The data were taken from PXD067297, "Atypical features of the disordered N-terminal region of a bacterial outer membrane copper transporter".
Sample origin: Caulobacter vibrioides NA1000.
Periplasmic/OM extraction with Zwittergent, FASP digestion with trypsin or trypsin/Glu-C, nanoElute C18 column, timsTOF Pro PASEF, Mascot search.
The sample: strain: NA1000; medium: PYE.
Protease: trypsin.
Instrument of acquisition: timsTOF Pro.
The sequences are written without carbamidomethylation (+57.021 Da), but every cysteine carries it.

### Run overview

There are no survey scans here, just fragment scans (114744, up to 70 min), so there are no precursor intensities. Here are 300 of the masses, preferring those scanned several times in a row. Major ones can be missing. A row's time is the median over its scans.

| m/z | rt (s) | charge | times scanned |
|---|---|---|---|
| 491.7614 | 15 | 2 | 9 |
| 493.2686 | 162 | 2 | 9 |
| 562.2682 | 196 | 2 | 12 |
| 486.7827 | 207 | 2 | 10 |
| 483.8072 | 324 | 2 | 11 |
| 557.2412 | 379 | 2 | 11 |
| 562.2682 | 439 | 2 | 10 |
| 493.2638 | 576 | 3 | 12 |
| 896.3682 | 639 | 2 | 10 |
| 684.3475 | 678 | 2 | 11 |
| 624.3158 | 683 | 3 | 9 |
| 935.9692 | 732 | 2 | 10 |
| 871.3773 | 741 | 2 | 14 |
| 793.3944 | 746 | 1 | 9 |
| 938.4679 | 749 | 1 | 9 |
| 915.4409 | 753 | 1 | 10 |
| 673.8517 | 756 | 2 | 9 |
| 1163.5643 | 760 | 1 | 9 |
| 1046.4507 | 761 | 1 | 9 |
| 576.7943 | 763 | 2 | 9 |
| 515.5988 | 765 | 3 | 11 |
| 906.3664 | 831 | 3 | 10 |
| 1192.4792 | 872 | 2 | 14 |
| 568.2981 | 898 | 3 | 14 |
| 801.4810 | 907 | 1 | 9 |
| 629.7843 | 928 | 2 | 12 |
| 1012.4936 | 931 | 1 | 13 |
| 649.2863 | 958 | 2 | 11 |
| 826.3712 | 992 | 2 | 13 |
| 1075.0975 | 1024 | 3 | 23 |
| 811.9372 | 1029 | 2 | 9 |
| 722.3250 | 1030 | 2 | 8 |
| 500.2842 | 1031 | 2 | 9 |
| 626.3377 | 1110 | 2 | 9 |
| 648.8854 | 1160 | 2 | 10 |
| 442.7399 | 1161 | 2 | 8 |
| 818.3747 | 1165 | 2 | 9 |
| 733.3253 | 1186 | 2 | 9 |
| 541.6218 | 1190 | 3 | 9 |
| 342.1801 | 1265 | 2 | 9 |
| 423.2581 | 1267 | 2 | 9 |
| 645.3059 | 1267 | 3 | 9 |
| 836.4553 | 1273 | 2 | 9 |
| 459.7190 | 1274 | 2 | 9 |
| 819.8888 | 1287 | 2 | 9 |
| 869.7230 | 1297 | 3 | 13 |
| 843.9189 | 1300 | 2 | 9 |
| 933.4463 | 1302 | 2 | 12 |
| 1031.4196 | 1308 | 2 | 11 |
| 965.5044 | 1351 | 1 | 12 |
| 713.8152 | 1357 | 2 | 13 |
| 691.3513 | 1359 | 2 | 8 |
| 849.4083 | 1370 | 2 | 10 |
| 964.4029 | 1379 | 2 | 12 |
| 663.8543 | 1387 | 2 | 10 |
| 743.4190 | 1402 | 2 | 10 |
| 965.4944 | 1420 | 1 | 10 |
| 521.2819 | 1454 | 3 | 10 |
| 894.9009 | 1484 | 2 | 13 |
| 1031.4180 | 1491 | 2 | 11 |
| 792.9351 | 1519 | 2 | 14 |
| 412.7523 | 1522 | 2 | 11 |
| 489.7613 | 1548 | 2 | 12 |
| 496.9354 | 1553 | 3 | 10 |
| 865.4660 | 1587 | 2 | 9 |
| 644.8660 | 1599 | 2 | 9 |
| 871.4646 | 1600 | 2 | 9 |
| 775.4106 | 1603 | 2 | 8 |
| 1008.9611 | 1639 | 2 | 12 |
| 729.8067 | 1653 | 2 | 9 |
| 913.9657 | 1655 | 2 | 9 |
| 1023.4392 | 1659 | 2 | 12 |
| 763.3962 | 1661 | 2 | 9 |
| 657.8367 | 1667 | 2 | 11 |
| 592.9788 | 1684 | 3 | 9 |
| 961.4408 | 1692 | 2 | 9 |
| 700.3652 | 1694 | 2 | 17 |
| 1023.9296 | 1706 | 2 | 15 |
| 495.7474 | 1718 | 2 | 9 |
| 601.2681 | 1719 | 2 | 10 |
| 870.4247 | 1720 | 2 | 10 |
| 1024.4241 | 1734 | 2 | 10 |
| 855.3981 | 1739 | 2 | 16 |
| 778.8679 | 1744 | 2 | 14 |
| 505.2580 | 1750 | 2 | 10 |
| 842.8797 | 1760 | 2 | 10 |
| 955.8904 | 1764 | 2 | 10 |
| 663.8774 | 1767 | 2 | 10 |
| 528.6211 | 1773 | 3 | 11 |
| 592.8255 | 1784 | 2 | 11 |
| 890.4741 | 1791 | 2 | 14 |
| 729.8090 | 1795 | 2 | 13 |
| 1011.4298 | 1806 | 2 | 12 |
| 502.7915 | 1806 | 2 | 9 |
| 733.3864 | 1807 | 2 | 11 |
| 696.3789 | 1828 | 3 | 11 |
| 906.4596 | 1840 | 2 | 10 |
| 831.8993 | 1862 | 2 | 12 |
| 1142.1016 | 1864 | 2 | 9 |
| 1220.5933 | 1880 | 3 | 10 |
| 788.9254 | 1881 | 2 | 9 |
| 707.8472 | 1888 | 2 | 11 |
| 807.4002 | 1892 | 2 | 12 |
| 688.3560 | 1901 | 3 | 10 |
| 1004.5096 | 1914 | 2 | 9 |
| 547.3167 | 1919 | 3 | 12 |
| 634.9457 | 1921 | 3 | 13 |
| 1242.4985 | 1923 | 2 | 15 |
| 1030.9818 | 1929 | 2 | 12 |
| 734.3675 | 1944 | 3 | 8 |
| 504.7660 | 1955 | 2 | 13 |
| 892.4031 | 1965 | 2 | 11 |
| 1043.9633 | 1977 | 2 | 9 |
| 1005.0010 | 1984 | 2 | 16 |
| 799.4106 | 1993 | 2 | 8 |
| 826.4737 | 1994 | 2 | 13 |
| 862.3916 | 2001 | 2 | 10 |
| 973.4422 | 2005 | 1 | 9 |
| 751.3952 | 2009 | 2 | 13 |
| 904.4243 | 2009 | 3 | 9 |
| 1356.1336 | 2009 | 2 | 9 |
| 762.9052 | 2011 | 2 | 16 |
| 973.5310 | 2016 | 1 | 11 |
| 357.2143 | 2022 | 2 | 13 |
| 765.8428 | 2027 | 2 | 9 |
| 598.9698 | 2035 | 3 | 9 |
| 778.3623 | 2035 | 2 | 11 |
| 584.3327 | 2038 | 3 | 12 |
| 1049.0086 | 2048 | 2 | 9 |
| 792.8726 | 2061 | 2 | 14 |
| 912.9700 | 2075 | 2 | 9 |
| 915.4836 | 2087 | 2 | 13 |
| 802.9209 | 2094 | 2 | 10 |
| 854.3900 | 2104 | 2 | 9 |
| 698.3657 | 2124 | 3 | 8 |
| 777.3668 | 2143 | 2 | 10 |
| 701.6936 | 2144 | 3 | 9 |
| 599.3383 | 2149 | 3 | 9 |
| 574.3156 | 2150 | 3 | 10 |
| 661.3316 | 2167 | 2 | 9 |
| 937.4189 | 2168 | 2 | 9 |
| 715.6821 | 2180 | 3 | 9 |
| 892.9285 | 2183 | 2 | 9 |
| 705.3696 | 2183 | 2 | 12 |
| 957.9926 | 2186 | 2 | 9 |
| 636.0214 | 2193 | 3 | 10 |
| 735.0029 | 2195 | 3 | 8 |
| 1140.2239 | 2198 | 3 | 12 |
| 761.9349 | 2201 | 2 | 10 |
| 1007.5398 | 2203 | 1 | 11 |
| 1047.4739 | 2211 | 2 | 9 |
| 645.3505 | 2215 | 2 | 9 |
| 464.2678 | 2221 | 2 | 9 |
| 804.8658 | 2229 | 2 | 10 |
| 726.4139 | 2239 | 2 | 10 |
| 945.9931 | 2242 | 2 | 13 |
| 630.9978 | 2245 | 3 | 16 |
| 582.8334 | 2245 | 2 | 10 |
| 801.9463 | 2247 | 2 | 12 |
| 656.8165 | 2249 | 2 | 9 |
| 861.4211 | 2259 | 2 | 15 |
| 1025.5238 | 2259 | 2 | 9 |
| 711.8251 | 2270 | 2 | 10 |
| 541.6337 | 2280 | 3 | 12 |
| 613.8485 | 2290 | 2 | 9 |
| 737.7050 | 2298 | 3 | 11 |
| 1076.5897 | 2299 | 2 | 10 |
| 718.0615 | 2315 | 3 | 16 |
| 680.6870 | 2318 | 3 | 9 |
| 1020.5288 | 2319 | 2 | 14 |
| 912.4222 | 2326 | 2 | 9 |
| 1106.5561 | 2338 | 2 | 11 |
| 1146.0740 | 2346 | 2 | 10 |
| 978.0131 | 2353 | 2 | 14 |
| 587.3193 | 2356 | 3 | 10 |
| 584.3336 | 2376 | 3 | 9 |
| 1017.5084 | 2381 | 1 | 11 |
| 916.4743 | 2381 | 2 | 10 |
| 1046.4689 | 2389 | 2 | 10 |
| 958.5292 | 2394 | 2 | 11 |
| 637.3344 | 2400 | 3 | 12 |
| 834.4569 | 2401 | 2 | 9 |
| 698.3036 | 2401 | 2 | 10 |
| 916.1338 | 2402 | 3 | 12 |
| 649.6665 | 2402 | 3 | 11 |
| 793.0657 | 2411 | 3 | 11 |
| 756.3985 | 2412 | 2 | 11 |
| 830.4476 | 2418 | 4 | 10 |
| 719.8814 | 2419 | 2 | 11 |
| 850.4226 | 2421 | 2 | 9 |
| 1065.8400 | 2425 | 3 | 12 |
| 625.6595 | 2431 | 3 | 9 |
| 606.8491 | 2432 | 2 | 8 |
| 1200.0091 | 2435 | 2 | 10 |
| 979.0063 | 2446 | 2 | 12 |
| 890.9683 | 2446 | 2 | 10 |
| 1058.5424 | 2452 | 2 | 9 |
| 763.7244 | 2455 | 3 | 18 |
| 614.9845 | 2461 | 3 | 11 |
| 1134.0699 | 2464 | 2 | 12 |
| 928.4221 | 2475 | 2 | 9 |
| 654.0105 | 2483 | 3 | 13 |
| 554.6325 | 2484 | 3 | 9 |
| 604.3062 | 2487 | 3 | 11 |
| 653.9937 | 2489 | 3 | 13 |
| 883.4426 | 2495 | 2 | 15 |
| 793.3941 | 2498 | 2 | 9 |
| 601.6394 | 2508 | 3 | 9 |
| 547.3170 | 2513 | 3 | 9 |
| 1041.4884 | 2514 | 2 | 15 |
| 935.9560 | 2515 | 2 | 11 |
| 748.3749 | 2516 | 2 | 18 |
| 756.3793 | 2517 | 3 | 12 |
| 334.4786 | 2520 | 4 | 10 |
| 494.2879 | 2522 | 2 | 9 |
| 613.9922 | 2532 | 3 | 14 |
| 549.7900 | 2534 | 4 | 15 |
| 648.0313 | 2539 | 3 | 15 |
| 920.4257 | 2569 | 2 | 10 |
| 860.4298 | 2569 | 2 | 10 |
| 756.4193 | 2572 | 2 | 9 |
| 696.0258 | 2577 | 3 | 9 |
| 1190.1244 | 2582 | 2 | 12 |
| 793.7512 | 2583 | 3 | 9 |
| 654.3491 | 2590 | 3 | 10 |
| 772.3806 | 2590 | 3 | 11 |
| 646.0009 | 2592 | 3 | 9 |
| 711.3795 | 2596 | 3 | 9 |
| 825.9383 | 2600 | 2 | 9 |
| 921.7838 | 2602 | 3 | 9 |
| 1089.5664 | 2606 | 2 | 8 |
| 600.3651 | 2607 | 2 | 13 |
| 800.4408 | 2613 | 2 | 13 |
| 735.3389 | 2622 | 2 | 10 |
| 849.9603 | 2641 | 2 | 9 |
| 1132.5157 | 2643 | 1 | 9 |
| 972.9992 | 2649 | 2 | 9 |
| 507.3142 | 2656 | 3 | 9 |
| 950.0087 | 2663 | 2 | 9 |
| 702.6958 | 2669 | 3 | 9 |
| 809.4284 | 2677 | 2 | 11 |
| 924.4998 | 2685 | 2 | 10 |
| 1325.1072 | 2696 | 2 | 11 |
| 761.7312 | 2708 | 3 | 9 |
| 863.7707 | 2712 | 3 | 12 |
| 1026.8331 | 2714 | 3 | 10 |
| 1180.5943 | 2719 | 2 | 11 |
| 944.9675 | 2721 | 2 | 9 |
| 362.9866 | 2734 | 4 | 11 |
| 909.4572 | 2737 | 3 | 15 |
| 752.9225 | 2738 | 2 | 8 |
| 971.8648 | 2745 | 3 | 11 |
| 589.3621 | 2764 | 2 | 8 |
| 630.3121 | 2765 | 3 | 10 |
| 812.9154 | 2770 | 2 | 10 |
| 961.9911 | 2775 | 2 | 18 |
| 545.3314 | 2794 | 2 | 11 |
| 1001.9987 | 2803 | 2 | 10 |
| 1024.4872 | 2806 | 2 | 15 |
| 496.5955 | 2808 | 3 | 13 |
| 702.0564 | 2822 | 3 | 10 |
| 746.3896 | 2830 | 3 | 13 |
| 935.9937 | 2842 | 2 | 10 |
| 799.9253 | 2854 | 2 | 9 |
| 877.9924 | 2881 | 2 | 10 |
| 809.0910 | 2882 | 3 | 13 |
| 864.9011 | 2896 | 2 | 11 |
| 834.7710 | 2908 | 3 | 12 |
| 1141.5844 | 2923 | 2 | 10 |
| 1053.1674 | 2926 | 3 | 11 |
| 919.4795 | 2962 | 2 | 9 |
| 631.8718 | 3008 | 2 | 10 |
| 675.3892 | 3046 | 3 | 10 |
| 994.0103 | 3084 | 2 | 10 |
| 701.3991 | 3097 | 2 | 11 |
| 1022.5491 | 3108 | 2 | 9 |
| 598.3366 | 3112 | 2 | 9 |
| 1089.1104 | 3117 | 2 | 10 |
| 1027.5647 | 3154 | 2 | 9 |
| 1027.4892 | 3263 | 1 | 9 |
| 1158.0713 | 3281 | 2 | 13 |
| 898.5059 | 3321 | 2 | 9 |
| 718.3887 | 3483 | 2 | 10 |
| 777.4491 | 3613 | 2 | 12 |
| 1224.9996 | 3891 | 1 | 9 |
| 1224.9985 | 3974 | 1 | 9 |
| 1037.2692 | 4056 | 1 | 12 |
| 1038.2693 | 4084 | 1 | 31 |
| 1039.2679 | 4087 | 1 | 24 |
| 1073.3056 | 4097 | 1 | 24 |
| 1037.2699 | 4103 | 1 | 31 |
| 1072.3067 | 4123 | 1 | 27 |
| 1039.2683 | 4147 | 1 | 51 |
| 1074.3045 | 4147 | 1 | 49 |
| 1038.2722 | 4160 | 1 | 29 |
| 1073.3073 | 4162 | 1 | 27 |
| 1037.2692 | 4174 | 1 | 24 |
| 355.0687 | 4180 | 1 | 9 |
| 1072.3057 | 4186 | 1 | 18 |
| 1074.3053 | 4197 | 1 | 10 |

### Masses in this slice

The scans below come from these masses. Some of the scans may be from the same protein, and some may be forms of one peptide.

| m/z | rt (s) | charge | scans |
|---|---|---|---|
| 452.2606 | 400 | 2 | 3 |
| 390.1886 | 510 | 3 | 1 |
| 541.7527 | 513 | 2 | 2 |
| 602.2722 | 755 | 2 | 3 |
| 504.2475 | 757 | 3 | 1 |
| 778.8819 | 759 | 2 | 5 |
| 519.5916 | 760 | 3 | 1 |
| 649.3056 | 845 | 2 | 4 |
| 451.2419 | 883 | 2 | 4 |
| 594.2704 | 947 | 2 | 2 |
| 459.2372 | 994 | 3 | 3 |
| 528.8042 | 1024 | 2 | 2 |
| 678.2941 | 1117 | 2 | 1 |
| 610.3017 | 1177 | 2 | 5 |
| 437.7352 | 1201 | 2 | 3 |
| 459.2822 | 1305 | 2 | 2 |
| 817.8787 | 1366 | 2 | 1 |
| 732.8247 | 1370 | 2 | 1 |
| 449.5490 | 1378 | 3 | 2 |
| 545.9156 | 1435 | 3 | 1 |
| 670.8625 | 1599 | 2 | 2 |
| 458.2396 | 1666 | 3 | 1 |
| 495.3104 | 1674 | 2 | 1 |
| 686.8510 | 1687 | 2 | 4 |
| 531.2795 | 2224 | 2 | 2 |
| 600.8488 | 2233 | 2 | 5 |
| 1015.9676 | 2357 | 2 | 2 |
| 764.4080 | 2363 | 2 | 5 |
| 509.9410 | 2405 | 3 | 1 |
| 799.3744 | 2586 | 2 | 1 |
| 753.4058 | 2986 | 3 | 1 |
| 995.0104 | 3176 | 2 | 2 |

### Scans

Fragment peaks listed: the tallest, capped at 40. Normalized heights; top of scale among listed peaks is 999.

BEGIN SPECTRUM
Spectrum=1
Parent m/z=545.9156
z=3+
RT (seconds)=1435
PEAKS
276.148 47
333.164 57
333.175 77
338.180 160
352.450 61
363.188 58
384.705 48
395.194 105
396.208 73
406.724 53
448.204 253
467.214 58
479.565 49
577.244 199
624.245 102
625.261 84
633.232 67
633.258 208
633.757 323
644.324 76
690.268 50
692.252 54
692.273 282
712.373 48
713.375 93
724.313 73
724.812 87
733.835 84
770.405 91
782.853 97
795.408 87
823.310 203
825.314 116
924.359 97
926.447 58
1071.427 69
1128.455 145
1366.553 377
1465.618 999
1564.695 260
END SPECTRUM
Peak annotations: y3 at 333.175 | y4 at 448.204 | y5 at 577.244 | y6 at 692.273 | y7 at 823.310 | y8 at 924.359 | y9 at 1071.427 | y10 at 1128.455 | y11^2 at 633.258 | y12 at 1366.553 | y13 at 1465.618 | y14 at 1564.695 | y14^2 at 782.853 | b7 at 712.373 | y11-18^2 at 624.245 | y13-18^2 at 724.313 | y13-17^2 at 724.812 | b8-18 at 795.408 | b9-18 at 926.447 | VTH internal at 338.180 | y11^2 iso1 at 633.757
Plausible peptides: {"AVVTHGFTMDEN(+0.98)GEK": "99%"}

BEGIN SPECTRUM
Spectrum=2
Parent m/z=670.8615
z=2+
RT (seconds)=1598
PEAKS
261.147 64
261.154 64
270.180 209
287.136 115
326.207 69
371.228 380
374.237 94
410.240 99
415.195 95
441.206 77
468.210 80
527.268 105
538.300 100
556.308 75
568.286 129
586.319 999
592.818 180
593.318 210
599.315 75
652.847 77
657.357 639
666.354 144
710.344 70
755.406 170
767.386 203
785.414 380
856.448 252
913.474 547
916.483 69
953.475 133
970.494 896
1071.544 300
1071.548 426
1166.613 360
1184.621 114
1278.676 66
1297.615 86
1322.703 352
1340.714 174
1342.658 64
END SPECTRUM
Peak annotations: y2 at 261.154 | y3 at 374.237 | y5 at 586.319 | y6 at 657.357 | y7 at 785.414 | y8 at 856.448 | y9 at 913.474 | y10 at 970.494 | y11 at 1071.544 | y12 at 1184.621 | y12^2 at 592.818 | b3 at 270.180 | b4 at 371.228 | b7 at 556.308 | b9 at 755.406 | y10-17 at 953.475 | y11-18^2 at 527.268 | y12-18 at 1166.613 | b5-18 at 410.240 | b7-18 at 538.300 | b8-18 at 666.354 | precursor at 1340.714 | TGGA internal at 287.136 | y12^2 iso1 at 593.318
Plausible peptides: {"GVLTGGAQAPDLNK": "99%"}

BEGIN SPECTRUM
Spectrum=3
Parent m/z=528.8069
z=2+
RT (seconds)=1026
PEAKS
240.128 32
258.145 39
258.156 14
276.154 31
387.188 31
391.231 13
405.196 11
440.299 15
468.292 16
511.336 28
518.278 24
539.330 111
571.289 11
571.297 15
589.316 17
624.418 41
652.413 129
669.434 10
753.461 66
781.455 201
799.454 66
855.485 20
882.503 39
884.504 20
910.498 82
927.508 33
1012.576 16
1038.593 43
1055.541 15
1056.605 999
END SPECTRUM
Peak annotations: y2 at 276.154 | y3 at 405.196 | y4 at 518.278 | y5 at 589.316 | y7 at 799.454 | b2 at 258.156 | b4 at 468.292 | b5 at 539.330 | b6 at 652.413 | b7 at 781.455 | b7^2 at 391.231 | b8 at 910.498 | y2-18 at 258.145 | y3-18 at 387.188 | a4 at 440.299 | a5 at 511.336 | a6 at 624.418 | a7 at 753.461 | a8 at 882.503 | precursor at 1056.605
Plausible peptides: {"TRPLALEEK": "99%"}

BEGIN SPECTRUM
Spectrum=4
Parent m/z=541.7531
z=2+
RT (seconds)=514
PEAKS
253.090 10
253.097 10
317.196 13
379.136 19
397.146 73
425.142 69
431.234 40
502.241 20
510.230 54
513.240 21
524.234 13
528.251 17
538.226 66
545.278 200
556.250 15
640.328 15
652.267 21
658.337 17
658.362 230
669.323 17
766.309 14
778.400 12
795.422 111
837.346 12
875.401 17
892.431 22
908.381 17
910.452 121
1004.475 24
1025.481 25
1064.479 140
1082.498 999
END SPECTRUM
Peak annotations: y3 at 317.196 | y4 at 431.234 | y5 at 545.278 | y6 at 658.362 | y7 at 795.422 | y8 at 910.452 | y9 at 1025.481 | y9^2 at 513.240 | b4 at 425.142 | b5 at 538.226 | b6 at 652.267 | b7 at 766.309 | b8 at 837.346 | b9 at 908.381 | y5-17 at 528.251 | y7-17 at 778.400 | y8-18 at 892.431 | a4 at 397.146 | a5 at 510.230 | precursor at 1082.498 | DH internal at 253.090
Plausible peptides: {"GDDHLNNAAR": "99%"}

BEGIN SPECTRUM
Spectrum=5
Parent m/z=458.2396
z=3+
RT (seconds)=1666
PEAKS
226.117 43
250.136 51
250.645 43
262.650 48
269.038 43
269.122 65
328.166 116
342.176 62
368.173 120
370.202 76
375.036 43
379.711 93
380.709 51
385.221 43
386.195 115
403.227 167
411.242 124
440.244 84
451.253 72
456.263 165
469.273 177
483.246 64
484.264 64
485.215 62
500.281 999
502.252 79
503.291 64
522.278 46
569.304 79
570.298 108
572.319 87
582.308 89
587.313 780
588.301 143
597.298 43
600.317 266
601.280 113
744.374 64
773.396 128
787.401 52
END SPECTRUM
Peak annotations: y3 at 403.227 | y4 at 500.281 | y4^2 at 250.645 | y5 at 587.313 | y6 at 773.396 | y8^2 at 502.252 | b4 at 370.202 | b5 at 469.273 | b6 at 600.317 | y3-18 at 385.221 | y5-18 at 569.304 | y5-17 at 570.298 | b6-18 at 582.308 | a6 at 572.319 | PVM internal at 328.166 | KPVM internal at 456.263 | PVMWS internal at 601.280
Plausible peptides: {"GSKPVMWSPVER": "99%"}

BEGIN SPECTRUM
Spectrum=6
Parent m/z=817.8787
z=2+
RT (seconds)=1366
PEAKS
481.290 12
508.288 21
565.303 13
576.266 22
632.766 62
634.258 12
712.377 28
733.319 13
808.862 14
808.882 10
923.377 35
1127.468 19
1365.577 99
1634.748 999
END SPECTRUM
Against scan 1, the neutral mass is about 0.98 Da lighter. Recurring here: scan 1's b7. Moved by the same mass, divided by the ion's charge: scan 1's y5 to 576.266, y8 to 923.377, y10 to 1127.468, y11^2 to 632.766, y12 to 1365.577.
Peak annotations: y5 at 576.266 | y8 at 923.377 | y10 at 1127.468 | y11^2 at 632.766 | y12 at 1365.577 | b5 at 508.288 | b6 at 565.303 | b7 at 712.377 | precursor at 1634.748
Plausible peptides: {"AVVTHGFTMDENGEK": "90%"}

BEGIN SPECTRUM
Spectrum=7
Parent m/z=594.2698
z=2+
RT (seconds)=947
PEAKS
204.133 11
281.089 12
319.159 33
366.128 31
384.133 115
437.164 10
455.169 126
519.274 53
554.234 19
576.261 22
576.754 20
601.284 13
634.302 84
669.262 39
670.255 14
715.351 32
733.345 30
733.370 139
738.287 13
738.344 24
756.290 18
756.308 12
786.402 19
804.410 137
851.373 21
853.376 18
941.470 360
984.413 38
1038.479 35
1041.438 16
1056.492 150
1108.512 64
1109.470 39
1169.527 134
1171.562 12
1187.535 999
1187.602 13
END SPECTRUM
Peak annotations: y2 at 204.133 | y3 at 319.159 | y5 at 519.274 | y6 at 634.302 | y7 at 733.370 | y8 at 804.410 | y9 at 941.470 | y10 at 1056.492 | b3 at 384.133 | b4 at 455.169 | b5 at 554.234 | b6 at 669.262 | b7 at 756.290 | b9 at 984.413 | b10 at 1041.438 | y7-18 at 715.351 | y8-18 at 786.402 | y10-18 at 1038.479 | b3-18 at 366.128 | b4-18 at 437.164 | b7-18 at 738.287 | b8-18 at 851.373 | precursor at 1187.535
Plausible peptides: {"MDHAVDSLDGK": "99%"}

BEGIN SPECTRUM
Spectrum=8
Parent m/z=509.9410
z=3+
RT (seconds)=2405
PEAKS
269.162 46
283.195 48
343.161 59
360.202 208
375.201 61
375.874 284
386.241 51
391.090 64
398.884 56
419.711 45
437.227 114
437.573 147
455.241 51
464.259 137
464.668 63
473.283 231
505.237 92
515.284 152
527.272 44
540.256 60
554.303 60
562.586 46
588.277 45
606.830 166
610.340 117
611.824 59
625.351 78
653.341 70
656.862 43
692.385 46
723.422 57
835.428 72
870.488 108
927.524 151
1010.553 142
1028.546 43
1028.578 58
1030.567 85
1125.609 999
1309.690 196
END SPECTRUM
Peak annotations: y4 at 360.202 | y5 at 473.283 | y6 at 610.340 | y7 at 723.422 | y8 at 870.488 | y9 at 927.524 | y9^2 at 464.259 | y10 at 1028.578 | y11 at 1125.609 | y12^2 at 606.830 | y13 at 1309.690 | y10-18 at 1010.553 | y11-18^2 at 554.303 | SPTG internal at 343.161 | GFLH internal at 455.241 | PTGFLH internal at 653.341
Plausible peptides: {"FAPSPTGFLHIGGAR": "99%"}

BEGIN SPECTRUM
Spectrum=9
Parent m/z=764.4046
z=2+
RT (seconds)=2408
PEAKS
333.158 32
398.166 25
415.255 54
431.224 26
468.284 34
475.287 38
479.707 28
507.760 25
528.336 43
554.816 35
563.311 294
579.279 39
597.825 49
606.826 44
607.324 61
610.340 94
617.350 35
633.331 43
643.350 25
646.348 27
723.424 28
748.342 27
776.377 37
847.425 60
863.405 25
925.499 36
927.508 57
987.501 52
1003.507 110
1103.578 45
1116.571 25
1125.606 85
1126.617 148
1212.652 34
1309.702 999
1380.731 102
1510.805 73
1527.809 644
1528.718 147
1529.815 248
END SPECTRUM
Same neutral mass as scan 8, at another charge and at about the same time. Shared peaks include scan 8's y6, y7, y9, y11, y12^2 and y13.
Peak annotations: y6 at 610.340 | y7 at 723.424 | y9 at 927.508 | y11 at 1125.606 | y11^2 at 563.311 | y12 at 1212.652 | y12^2 at 606.826 | y13 at 1309.702 | y14 at 1380.731 | y12-18^2 at 597.825 | y13-18^2 at 646.348 | precursor at 1527.809 | y12^2 iso1 at 607.324
Plausible peptides: {"FAPSPTGFLHIGGAR": "99%"}

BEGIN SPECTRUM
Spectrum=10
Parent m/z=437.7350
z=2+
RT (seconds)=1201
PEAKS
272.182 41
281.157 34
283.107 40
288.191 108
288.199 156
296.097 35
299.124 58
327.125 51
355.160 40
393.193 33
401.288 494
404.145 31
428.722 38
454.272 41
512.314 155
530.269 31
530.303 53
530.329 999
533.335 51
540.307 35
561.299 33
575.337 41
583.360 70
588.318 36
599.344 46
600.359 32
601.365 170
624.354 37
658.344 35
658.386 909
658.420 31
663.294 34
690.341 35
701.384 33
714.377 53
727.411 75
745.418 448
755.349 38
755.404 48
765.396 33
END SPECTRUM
Peak annotations: y2 at 288.199 | y3 at 401.288 | y4 at 530.329 | y5 at 601.365 | y6 at 658.386 | y7 at 745.418 | y4-18 at 512.314 | y5-18 at 583.360 | y7-18 at 727.411 | b4-18 at 327.125
Plausible peptides: {"ESGAEILR": "99%"}

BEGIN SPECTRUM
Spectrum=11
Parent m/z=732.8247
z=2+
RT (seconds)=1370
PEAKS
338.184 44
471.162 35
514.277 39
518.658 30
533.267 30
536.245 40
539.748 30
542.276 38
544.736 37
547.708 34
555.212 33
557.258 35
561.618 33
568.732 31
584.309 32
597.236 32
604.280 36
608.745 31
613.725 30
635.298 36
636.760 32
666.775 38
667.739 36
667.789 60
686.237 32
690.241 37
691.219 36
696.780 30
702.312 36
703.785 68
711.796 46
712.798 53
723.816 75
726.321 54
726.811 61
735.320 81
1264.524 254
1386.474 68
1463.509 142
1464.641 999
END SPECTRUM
Peak annotations: y11 at 1264.524 | b3 at 338.184 | b5 at 542.276 | a5 at 514.277 | precursor-18^2 at 723.816 | precursor at 1464.641
Plausible peptides: {"VTHGFTMDENGEK": "45%"}

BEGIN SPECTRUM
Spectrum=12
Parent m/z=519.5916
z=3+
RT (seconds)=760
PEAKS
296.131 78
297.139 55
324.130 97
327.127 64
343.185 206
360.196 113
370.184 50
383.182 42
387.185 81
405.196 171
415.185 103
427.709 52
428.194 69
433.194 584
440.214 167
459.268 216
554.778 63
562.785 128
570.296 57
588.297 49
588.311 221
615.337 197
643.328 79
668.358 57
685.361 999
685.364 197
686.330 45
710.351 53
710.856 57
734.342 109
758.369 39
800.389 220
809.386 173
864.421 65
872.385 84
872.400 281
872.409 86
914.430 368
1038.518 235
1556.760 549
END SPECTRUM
Peak annotations: y3 at 360.196 | y4 at 459.268 | y5 at 588.311 | y6 at 685.364 | y6^2 at 343.185 | y7 at 800.389 | y8 at 914.430 | y10^2 at 562.785 | y13^2 at 710.351 | b3 at 296.131 | b4 at 433.194 | b6 at 643.328 | b8 at 872.400 | y5-18 at 570.296 | b4-18 at 415.185 | b7-18^2 at 370.184 | b8-17^2 at 428.194 | a4 at 405.196 | a6 at 615.337 | precursor at 1556.760 | NDP internal at 327.127 | PLND internal at 440.214 | y13^2 iso1 at 710.856
Plausible peptides: {"HTGHPLNDPEVNAR": "99%"}

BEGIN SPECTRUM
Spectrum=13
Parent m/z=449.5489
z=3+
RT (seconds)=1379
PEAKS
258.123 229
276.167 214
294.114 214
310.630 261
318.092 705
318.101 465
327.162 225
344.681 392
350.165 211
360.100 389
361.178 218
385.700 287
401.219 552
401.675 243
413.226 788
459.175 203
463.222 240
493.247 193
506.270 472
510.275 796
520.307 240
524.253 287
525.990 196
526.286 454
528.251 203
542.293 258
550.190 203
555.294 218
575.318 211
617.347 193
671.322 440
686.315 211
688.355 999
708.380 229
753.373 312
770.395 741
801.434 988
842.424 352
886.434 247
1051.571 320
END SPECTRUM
Peak annotations: y2 at 276.167 | y3 at 413.226 | y5 at 688.355 | y5^2 at 344.681 | y6 at 801.434 | y6^2 at 401.219 | b3 at 318.092 | y4-17 at 524.253 | y5-17 at 671.322 | y8-18^2 at 506.270 | DDEV internal at 459.175
Plausible peptides: {"SDDEVIFQHTR": "99%"}

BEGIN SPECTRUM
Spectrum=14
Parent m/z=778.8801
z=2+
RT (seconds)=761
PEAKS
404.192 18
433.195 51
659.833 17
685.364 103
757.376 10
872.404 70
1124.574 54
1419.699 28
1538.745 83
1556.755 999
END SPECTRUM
The same neutral mass as scan 12, at another charge and at about the same time. Recurring here: that scan's b4, b8 and y6.
Peak annotations: y6 at 685.364 | y10 at 1124.574 | y12^2 at 659.833 | y13 at 1419.699 | b4 at 433.195 | b7 at 757.376 | b8 at 872.404 | precursor at 1556.755
Plausible peptides: {"HTGHPLNDPEVNAR": "90%"}

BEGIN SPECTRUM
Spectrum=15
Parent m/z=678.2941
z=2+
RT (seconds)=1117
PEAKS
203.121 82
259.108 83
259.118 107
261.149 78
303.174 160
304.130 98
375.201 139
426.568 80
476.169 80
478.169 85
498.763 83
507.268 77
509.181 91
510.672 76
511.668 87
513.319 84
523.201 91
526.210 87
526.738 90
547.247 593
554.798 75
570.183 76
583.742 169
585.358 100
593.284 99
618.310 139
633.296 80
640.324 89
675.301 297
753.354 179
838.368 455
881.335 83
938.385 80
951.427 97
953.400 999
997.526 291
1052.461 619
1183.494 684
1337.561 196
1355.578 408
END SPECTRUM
Peak annotations: y2 at 303.174 | y4 at 547.247 | y5 at 675.301 | y6 at 838.368 | y7 at 953.400 | y8 at 1052.461 | y8^2 at 526.738 | y9 at 1183.494 | b3 at 304.130 | b8 at 938.385 | y9-17^2 at 583.742 | precursor at 1355.578
Plausible peptides: {"TAMVDYQEDQR": "99%"}

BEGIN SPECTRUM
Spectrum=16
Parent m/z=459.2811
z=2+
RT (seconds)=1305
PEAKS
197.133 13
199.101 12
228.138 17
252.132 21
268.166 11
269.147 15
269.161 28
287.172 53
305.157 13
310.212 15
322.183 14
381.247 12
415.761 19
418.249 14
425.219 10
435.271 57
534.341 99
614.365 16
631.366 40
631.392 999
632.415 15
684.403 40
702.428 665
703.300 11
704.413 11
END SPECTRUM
Peak annotations: y2 at 322.183 | y3 at 435.271 | y4 at 534.341 | y5 at 631.392 | y6 at 702.428 | y7^2 at 415.761 | b3 at 287.172 | y2-17 at 305.157 | y3-17 at 418.249 | y5-17 at 614.365 | b3-18 at 269.161 | APV internal at 268.166 | PVI internal at 310.212 | APVI internal at 381.247
Plausible peptides: {"SKAPVIFR": "99%"}

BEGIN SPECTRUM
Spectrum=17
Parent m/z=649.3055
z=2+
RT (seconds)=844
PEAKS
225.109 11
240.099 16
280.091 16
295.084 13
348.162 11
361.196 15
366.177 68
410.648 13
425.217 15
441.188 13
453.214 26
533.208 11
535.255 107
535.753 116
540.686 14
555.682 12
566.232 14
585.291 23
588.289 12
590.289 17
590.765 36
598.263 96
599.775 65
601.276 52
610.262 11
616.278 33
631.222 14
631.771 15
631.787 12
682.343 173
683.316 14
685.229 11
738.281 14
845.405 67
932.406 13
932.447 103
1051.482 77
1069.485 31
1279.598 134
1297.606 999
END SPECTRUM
Peak annotations: y2 at 361.196 | y4 at 585.291 | y5 at 682.343 | y6 at 845.405 | y7 at 932.447 | y8 at 1069.485 | y8^2 at 535.255 | y9^2 at 599.775 | b3 at 366.177 | b4 at 453.214 | b5 at 616.278 | y8-18 at 1051.482 | y9-18^2 at 590.765 | b3-18 at 348.162 | b5-18 at 598.263 | a4 at 425.217 | precursor at 1297.606 | y8^2 iso1 at 535.753
Plausible peptides: {"VEHSYPHSWR": "99%"}

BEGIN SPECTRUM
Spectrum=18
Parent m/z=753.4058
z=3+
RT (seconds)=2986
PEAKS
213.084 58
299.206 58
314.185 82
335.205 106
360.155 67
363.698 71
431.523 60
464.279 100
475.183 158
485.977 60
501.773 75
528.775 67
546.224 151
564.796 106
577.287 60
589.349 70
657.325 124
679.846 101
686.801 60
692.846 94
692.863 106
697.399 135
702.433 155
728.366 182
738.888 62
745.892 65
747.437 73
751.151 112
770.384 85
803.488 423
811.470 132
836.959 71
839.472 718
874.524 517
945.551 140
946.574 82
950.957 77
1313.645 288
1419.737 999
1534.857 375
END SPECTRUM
Peak annotations: y5 at 589.349 | y6 at 702.433 | y7 at 803.488 | y8 at 874.524 | y9 at 945.551 | y13 at 1419.737 | y14^2 at 745.892 | b6 at 697.399 | b8 at 839.472 | b12 at 1313.645 | b12^2 at 657.325 | b13^2 at 692.846 | b14^2 at 728.366 | y9-18^2 at 464.279 | b15-17^2 at 770.384 | PDF internal at 360.155 | PDFD internal at 475.183
Plausible peptides: {"LRDQLAAAPDFDAATLETVLK": "90%"}

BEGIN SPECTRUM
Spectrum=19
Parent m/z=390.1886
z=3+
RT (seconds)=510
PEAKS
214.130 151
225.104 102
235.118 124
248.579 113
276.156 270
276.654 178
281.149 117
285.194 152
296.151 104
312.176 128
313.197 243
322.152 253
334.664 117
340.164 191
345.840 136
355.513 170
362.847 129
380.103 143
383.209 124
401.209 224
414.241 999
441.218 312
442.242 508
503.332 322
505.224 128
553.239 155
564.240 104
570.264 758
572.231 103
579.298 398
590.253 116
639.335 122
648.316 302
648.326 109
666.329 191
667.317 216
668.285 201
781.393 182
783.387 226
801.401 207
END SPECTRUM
Peak annotations: y3 at 340.164 | y5 at 590.253 | b2 at 214.130 | b3 at 313.197 | b4 at 442.242 | b5 at 579.298 | b6 at 666.329 | y3-18 at 322.152 | b5-18^2 at 281.149 | b6-18 at 648.326
Plausible peptides: {"GRVEHSYPHS": "99%"}

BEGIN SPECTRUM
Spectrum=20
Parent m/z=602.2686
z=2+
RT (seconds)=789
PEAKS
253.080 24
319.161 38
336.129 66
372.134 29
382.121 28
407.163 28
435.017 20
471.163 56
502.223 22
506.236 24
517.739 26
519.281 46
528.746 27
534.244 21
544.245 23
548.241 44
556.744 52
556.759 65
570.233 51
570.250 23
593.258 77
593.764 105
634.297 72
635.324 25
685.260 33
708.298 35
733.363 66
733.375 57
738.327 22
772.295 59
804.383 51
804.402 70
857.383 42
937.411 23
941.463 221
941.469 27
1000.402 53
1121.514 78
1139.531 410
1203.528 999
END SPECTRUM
Compared with scan 7, the neutral mass is about 16.00 Da heavier. Shared peaks include that scan's y3, y5, y6, y7, y8 and y9. Shifted by that mass: that scan's b4 to 471.163, b5 to 570.233, b6 to 685.260, b7 to 772.295, b9 to 1000.402.
Peak annotations: y3 at 319.161 | y5 at 519.281 | y6 at 634.297 | y7 at 733.375 | y8 at 804.402 | y9 at 941.469 | y10^2 at 528.746 | b4 at 471.163 | b5 at 570.233 | b6 at 685.260 | b7 at 772.295 | b9 at 1000.402 | b3-64 at 336.129 | b3-18 at 382.121 | b5-64 at 506.236 | b7-64 at 708.298 | a3 at 372.134 | precursor-18^2 at 593.258 | precursor-17^2 at 593.764 | precursor at 1203.528
Plausible peptides: {"M(+15.99)DHAVDSLDGK": "99%"}

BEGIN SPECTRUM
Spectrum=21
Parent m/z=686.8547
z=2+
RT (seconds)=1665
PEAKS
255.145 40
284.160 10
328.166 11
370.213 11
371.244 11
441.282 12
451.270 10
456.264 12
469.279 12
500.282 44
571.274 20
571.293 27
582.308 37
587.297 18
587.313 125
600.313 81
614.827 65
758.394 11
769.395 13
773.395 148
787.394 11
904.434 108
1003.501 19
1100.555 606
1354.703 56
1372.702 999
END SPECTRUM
The same neutral mass as scan 5, at another charge and at about the same time. Shared peaks include that scan's b5, b6, y4, y5 and y6.
Peak annotations: y4 at 500.282 | y5 at 587.313 | y6 at 773.395 | y7 at 904.434 | y8 at 1003.501 | y9 at 1100.555 | y10^2 at 614.827 | b4 at 370.213 | b5 at 469.279 | b6 at 600.313 | b3-18 at 255.145 | b5-18 at 451.270 | b6-18 at 582.308 | a5 at 441.282 | precursor at 1372.702 | SPV internal at 284.160 | PVM internal at 328.166 | KPVM internal at 456.264
Plausible peptides: {"GSKPVMWSPVER": "99%"}

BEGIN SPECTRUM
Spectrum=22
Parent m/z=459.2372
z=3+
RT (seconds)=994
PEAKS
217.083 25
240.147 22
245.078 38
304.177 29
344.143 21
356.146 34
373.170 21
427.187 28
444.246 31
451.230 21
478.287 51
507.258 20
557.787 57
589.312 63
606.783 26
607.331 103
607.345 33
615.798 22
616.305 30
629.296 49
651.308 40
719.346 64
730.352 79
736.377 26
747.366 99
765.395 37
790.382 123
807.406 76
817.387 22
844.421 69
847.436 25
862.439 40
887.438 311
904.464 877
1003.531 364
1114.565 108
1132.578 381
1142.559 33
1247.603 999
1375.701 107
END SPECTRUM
Peak annotations: y3 at 478.287 | y4 at 607.331 | y5 at 736.377 | y6 at 807.406 | y7 at 904.464 | y8 at 1003.531 | y9 at 1132.578 | y10 at 1247.603 | b3 at 373.170 | y4-18 at 589.312 | y5-17 at 719.346 | y6-17 at 790.382 | y7-17 at 887.438 | y9-18 at 1114.565 | y9-18^2 at 557.787 | y10-17^2 at 615.798 | b3-17 at 356.146 | precursor at 1375.701 | DE-28 internal at 217.083 | DE internal at 245.078 | FR internal at 304.177 | DEV internal at 344.143 | PAEEFR internal at 730.352 | y10-17^2 iso1 at 616.305
Plausible peptides: {"KDEVPAEEFRR": "99%"}

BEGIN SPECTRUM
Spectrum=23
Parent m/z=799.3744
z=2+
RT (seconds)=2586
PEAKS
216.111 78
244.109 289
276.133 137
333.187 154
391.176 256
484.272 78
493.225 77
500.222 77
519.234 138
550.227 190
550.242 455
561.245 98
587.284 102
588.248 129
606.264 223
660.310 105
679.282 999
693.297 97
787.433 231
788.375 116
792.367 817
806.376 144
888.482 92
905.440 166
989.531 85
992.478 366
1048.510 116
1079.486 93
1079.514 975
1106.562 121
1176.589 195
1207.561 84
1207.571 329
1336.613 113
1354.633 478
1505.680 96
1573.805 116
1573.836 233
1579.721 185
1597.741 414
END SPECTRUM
Peak annotations: y3 at 333.187 | y4 at 493.225 | y5 at 550.242 | y6 at 679.282 | y7 at 792.367 | y8 at 905.440 | y9 at 992.478 | y10 at 1079.514 | y11 at 1207.571 | y12 at 1354.633 | b2 at 244.109 | b3 at 391.176 | b4 at 519.234 | b5 at 606.264 | b6 at 693.297 | b7 at 806.376 | b9 at 1048.510 | y12-18 at 1336.613 | b5-18 at 588.248 | b7-18 at 788.375 | a2 at 216.111 | precursor at 1597.741 | FQ internal at 276.133
Plausible peptides: {"GWFQSSLLEGCGTR": "99%"}

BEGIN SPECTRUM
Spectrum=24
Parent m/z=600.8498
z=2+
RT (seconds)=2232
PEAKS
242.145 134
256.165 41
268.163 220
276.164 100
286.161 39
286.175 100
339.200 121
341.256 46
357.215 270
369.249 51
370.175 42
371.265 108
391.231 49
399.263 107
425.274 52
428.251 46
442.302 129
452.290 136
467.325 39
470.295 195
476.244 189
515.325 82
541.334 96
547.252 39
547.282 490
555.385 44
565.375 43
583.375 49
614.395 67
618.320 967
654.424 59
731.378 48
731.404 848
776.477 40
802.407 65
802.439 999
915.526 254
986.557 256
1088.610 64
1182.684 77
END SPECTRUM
Peak annotations: y2 at 276.164 | y4 at 476.244 | y5 at 547.282 | y6 at 618.320 | y7 at 731.404 | y8 at 802.439 | y9 at 915.526 | y10 at 986.557 | b3 at 286.175 | b4 at 399.263 | b5 at 470.295 | b6 at 583.375 | b7 at 654.424 | b3-18 at 268.163 | b5-18 at 452.290 | b6-18 at 565.375 | a4 at 371.265 | a5 at 442.302 | a6 at 555.385 | ALA internal at 256.165 | TALA internal at 357.215 | ALAL internal at 369.249
Plausible peptides: {"LTALALAAAETR": "99%"}

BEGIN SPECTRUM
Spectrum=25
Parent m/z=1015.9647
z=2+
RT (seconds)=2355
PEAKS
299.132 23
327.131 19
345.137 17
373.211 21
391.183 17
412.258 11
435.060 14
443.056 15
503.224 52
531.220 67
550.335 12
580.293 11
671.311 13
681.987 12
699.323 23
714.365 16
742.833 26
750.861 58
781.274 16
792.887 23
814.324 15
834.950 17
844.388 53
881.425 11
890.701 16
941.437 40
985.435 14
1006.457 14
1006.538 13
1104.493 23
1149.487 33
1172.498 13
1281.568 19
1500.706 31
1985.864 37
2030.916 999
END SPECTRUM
Peak annotations: y8 at 941.437 | y9 at 1104.493 | y13 at 1500.706 | y13^2 at 750.861 | b4 at 345.137 | b5 at 531.220 | b7 at 699.323 | b8 at 814.324 | b4-18 at 327.131 | a5 at 503.224 | a7 at 671.311 | precursor at 2030.916
Plausible peptides: {"ADSAWPADLYLEGSDQHR": "90%"}

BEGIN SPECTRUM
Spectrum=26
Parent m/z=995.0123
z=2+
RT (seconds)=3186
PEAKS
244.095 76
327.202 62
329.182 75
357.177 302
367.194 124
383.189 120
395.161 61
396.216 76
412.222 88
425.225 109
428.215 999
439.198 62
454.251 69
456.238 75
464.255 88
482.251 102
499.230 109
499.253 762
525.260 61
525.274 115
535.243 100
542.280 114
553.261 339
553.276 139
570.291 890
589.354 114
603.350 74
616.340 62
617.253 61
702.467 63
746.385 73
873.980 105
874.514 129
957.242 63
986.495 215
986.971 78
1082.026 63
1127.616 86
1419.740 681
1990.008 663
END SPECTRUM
Relative to scan 18, this peptide measures about 269.19 Da lighter. The peaks in common include that scan's y5, y8 and y13. Moved by the same mass: that scan's b6 to 428.215 (b4 here), b8 to 570.291 (b6 here).
Peak annotations: y5 at 589.354 | y8 at 874.514 | y13 at 1419.740 | b2 at 244.095 | b3 at 357.177 | b4 at 428.215 | b5 at 499.253 | b6 at 570.291 | b6-17 at 553.261 | a3 at 329.182 | precursor-17^2 at 986.495 | LAAA internal at 327.202
Plausible peptides: {"DQLAAAPDFDAATLETVLK": "90%"}

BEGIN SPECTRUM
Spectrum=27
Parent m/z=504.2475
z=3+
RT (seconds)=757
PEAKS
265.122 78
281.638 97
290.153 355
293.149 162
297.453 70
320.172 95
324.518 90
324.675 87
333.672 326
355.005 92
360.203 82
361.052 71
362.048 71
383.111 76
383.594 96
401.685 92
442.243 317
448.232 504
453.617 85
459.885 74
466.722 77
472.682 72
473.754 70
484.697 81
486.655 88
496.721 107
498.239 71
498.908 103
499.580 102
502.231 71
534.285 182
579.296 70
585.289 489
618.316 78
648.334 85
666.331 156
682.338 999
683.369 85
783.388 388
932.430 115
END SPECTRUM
Compared with scan 17, this peptide measures about 213.12 Da heavier. Shared peaks include that scan's y4, y5 and y7. Moved by the same mass: scan 17's b3 to 579.296 (b5 here), b4 to 666.331 (b6 here).
Peak annotations: y3 at 448.232 | y4 at 585.289 | y4^2 at 293.149 | y5 at 682.338 | y7 at 932.430 | y7^2 at 466.722 | b4 at 442.243 | b5 at 579.296 | b5^2 at 290.153 | b6 at 666.331 | b6^2 at 333.672 | b5-17^2 at 281.638 | b6-18 at 648.334 | precursor-18^3 at 498.239
Plausible peptides: {"GRVEHSYPHSWR": "99%"}

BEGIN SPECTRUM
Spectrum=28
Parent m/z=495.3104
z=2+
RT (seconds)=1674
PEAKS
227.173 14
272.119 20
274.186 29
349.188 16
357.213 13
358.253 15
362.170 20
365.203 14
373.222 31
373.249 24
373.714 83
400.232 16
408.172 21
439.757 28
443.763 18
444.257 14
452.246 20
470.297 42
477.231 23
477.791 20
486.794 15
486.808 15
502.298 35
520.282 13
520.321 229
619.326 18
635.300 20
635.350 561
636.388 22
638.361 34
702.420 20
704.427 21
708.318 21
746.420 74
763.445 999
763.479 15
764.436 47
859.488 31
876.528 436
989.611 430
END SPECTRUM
Peak annotations: y2 at 274.186 | y4 at 520.321 | y5 at 635.350 | y6 at 763.445 | y7 at 876.528 | b2 at 227.173 | b4 at 470.297 | y6-17 at 746.420 | y6-18^2 at 373.222 | y6-17^2 at 373.714 | precursor-17^2 at 486.794 | precursor at 989.611 | LKD internal at 357.213 | DFV internal at 362.170
Plausible peptides: {"ILKDFVVR": "99%"}

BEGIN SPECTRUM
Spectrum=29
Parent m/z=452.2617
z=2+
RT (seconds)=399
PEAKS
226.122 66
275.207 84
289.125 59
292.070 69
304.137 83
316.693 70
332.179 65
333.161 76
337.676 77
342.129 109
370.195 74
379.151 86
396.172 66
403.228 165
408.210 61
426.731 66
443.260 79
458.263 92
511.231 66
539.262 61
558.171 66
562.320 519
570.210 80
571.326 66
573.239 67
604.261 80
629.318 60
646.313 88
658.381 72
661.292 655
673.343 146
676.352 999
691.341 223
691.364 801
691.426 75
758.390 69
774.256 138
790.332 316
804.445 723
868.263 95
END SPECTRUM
Peak annotations: y2 at 275.207 | y5 at 562.320 | y6 at 691.364 | y7 at 804.445 | b6 at 629.318 | y6-18 at 673.343 | y6-17^2 at 337.676 | precursor-18^2 at 443.260
Plausible peptides: {"VLETEGKK": "99%"}

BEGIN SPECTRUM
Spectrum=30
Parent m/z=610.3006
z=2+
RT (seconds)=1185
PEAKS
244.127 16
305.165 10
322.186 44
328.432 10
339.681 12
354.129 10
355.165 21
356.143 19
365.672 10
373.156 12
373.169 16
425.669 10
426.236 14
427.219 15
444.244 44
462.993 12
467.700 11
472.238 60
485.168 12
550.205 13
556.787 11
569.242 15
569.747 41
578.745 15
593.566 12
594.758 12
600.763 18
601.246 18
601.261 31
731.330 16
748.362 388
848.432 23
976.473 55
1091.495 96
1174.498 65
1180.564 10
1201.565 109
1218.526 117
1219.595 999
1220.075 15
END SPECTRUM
Relative to scan 22, this peptide measures about 156.10 Da lighter. Recurring here: that scan's b3. Shifted by that mass: that scan's y3 to 322.186 (y2 here), y7 to 748.362 (y6 here), y9 to 976.473 (y8 here), y10 to 1091.495 (y9 here).
Peak annotations: y2 at 322.186 | y6 at 748.362 | y8 at 976.473 | y9 at 1091.495 | b2 at 244.127 | b3 at 373.169 | b4 at 472.238 | y2-17 at 305.165 | y6-17 at 731.330 | y6-18^2 at 365.672 | b3-18 at 355.165 | b3-17 at 356.143 | a4 at 444.244 | precursor at 1219.595
Plausible peptides: {"KDEVPAEEFR": "99%"}

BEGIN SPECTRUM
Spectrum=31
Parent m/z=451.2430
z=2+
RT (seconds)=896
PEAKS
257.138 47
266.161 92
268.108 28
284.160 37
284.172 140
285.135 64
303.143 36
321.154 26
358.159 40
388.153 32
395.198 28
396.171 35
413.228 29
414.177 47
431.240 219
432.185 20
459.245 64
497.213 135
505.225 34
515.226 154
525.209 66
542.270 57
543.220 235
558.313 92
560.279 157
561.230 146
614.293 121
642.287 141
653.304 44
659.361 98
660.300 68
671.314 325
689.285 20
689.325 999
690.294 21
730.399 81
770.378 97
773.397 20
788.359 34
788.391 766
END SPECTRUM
Peak annotations: y2 at 284.172 | y3 at 431.240 | y4 at 560.279 | y5 at 689.325 | y6 at 788.391 | y2-18 at 266.161 | y3-18 at 413.228 | y4-18 at 542.270 | y5-18 at 671.314 | y6-18 at 770.378 | FH-28 internal at 257.138 | FH internal at 285.135 | VEE internal at 358.159 | EFH internal at 414.177 | EEFH internal at 543.220
Plausible peptides: {"IVEEFHK": "99%"}

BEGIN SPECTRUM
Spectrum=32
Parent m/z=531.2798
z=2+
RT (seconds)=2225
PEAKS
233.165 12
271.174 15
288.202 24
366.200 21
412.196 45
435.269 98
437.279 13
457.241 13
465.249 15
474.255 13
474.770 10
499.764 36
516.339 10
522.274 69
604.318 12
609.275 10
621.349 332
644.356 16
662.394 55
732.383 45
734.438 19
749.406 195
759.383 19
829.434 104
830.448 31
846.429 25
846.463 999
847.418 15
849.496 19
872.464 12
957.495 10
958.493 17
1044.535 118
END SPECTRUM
Peak annotations: y2 at 288.202 | y3 at 435.269 | y4 at 621.349 | y5 at 749.406 | y6 at 846.463 | y7^2 at 474.255 | y2-17 at 271.174 | y4-17 at 604.318 | y5-17 at 732.383 | y6-17 at 829.434 | y7-18^2 at 465.249 | b5-18 at 609.275 | precursor-18^2 at 522.274 | PQW internal at 412.196
Plausible peptides: {"NTPQWFIR": "99%"}

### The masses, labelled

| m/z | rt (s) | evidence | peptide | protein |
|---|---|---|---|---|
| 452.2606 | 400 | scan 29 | VLETEGKK | ileS |
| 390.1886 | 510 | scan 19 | GRVEHSYPHS | ileS |
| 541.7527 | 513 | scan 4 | GDDHLNNAAR | gltX |
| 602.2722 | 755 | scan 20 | M(+15.99)DHAVDSLDGK | ileS |
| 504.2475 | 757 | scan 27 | GRVEHSYPHSWR | ileS |
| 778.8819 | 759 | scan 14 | HTGHPLNDPEVNAR | ileS |
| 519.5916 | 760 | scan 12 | HTGHPLNDPEVNAR | ileS |
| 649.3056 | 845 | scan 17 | VEHSYPHSWR | ileS |
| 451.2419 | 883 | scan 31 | IVEEFHK | ileS |
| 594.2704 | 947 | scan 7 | MDHAVDSLDGK | ileS |
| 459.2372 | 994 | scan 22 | KDEVPAEEFRR | ileS |
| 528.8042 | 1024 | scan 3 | TRPLALEEK | gltX |
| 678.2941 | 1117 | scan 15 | TAMVDYQEDQR | ileS |
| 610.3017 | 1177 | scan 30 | KDEVPAEEFR | ileS |
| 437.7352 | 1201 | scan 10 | ESGAEILR | ileS |
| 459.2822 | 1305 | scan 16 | SKAPVIFR | ileS |
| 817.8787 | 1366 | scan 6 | AVVTHGFTMDENGEK | ileS |
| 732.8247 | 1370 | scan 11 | VTHGFTMDENGEK (only a guess) | ileS, if the peptide is right |
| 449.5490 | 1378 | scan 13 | SDDEVIFQHTR | gltX |
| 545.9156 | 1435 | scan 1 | AVVTHGFTMDEN(+0.98)GEK | ileS |
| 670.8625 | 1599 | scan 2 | GVLTGGAQAPDLNK | gltX |
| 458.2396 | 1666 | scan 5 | GSKPVMWSPVER | ileS |
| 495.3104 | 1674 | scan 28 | ILKDFVVR | ileS |
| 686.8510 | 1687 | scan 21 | GSKPVMWSPVER | ileS |
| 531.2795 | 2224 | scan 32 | NTPQWFIR | ileS |
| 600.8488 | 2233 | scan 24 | LTALALAAAETR | gltX |
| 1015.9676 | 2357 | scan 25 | ADSAWPADLYLEGSDQHR | ileS |
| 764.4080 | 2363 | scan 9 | FAPSPTGFLHIGGAR | gltX |
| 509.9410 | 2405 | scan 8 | FAPSPTGFLHIGGAR | gltX |
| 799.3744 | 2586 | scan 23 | GWFQSSLLEGCGTR | ileS |
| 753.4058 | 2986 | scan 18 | LRDQLAAAPDFDAATLETVLK | gltX |
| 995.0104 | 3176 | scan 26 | DQLAAAPDFDAATLETVLK | gltX |

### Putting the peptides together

- Scans 1, 5, 6, 7, 10, 12, 14, 15, 16, 17, 19, 20, 21, 22, 23, 25, 27, 28, 29, 30, 31 and 32: 18 peptides of Isoleucine--tRNA ligase (ileS, Q9AAA5). These scans cover residues 85-92, 129-139, 180-186, 196-207, 399-406, 431-469, 522-535, 590-621, 628-642, 659-666 and 669-679 of its 969 residues. Scan 11 may belong here too.
- Scans 2, 3, 4, 8, 9, 13, 18, 24 and 26: 8 peptides of Glutamate--tRNA ligase (gltX, Q9A721). These scans cover residues 13-27, 74-84, 203-212, 322-333, 372-380, 396-416 and 435-448 of its 470 residues.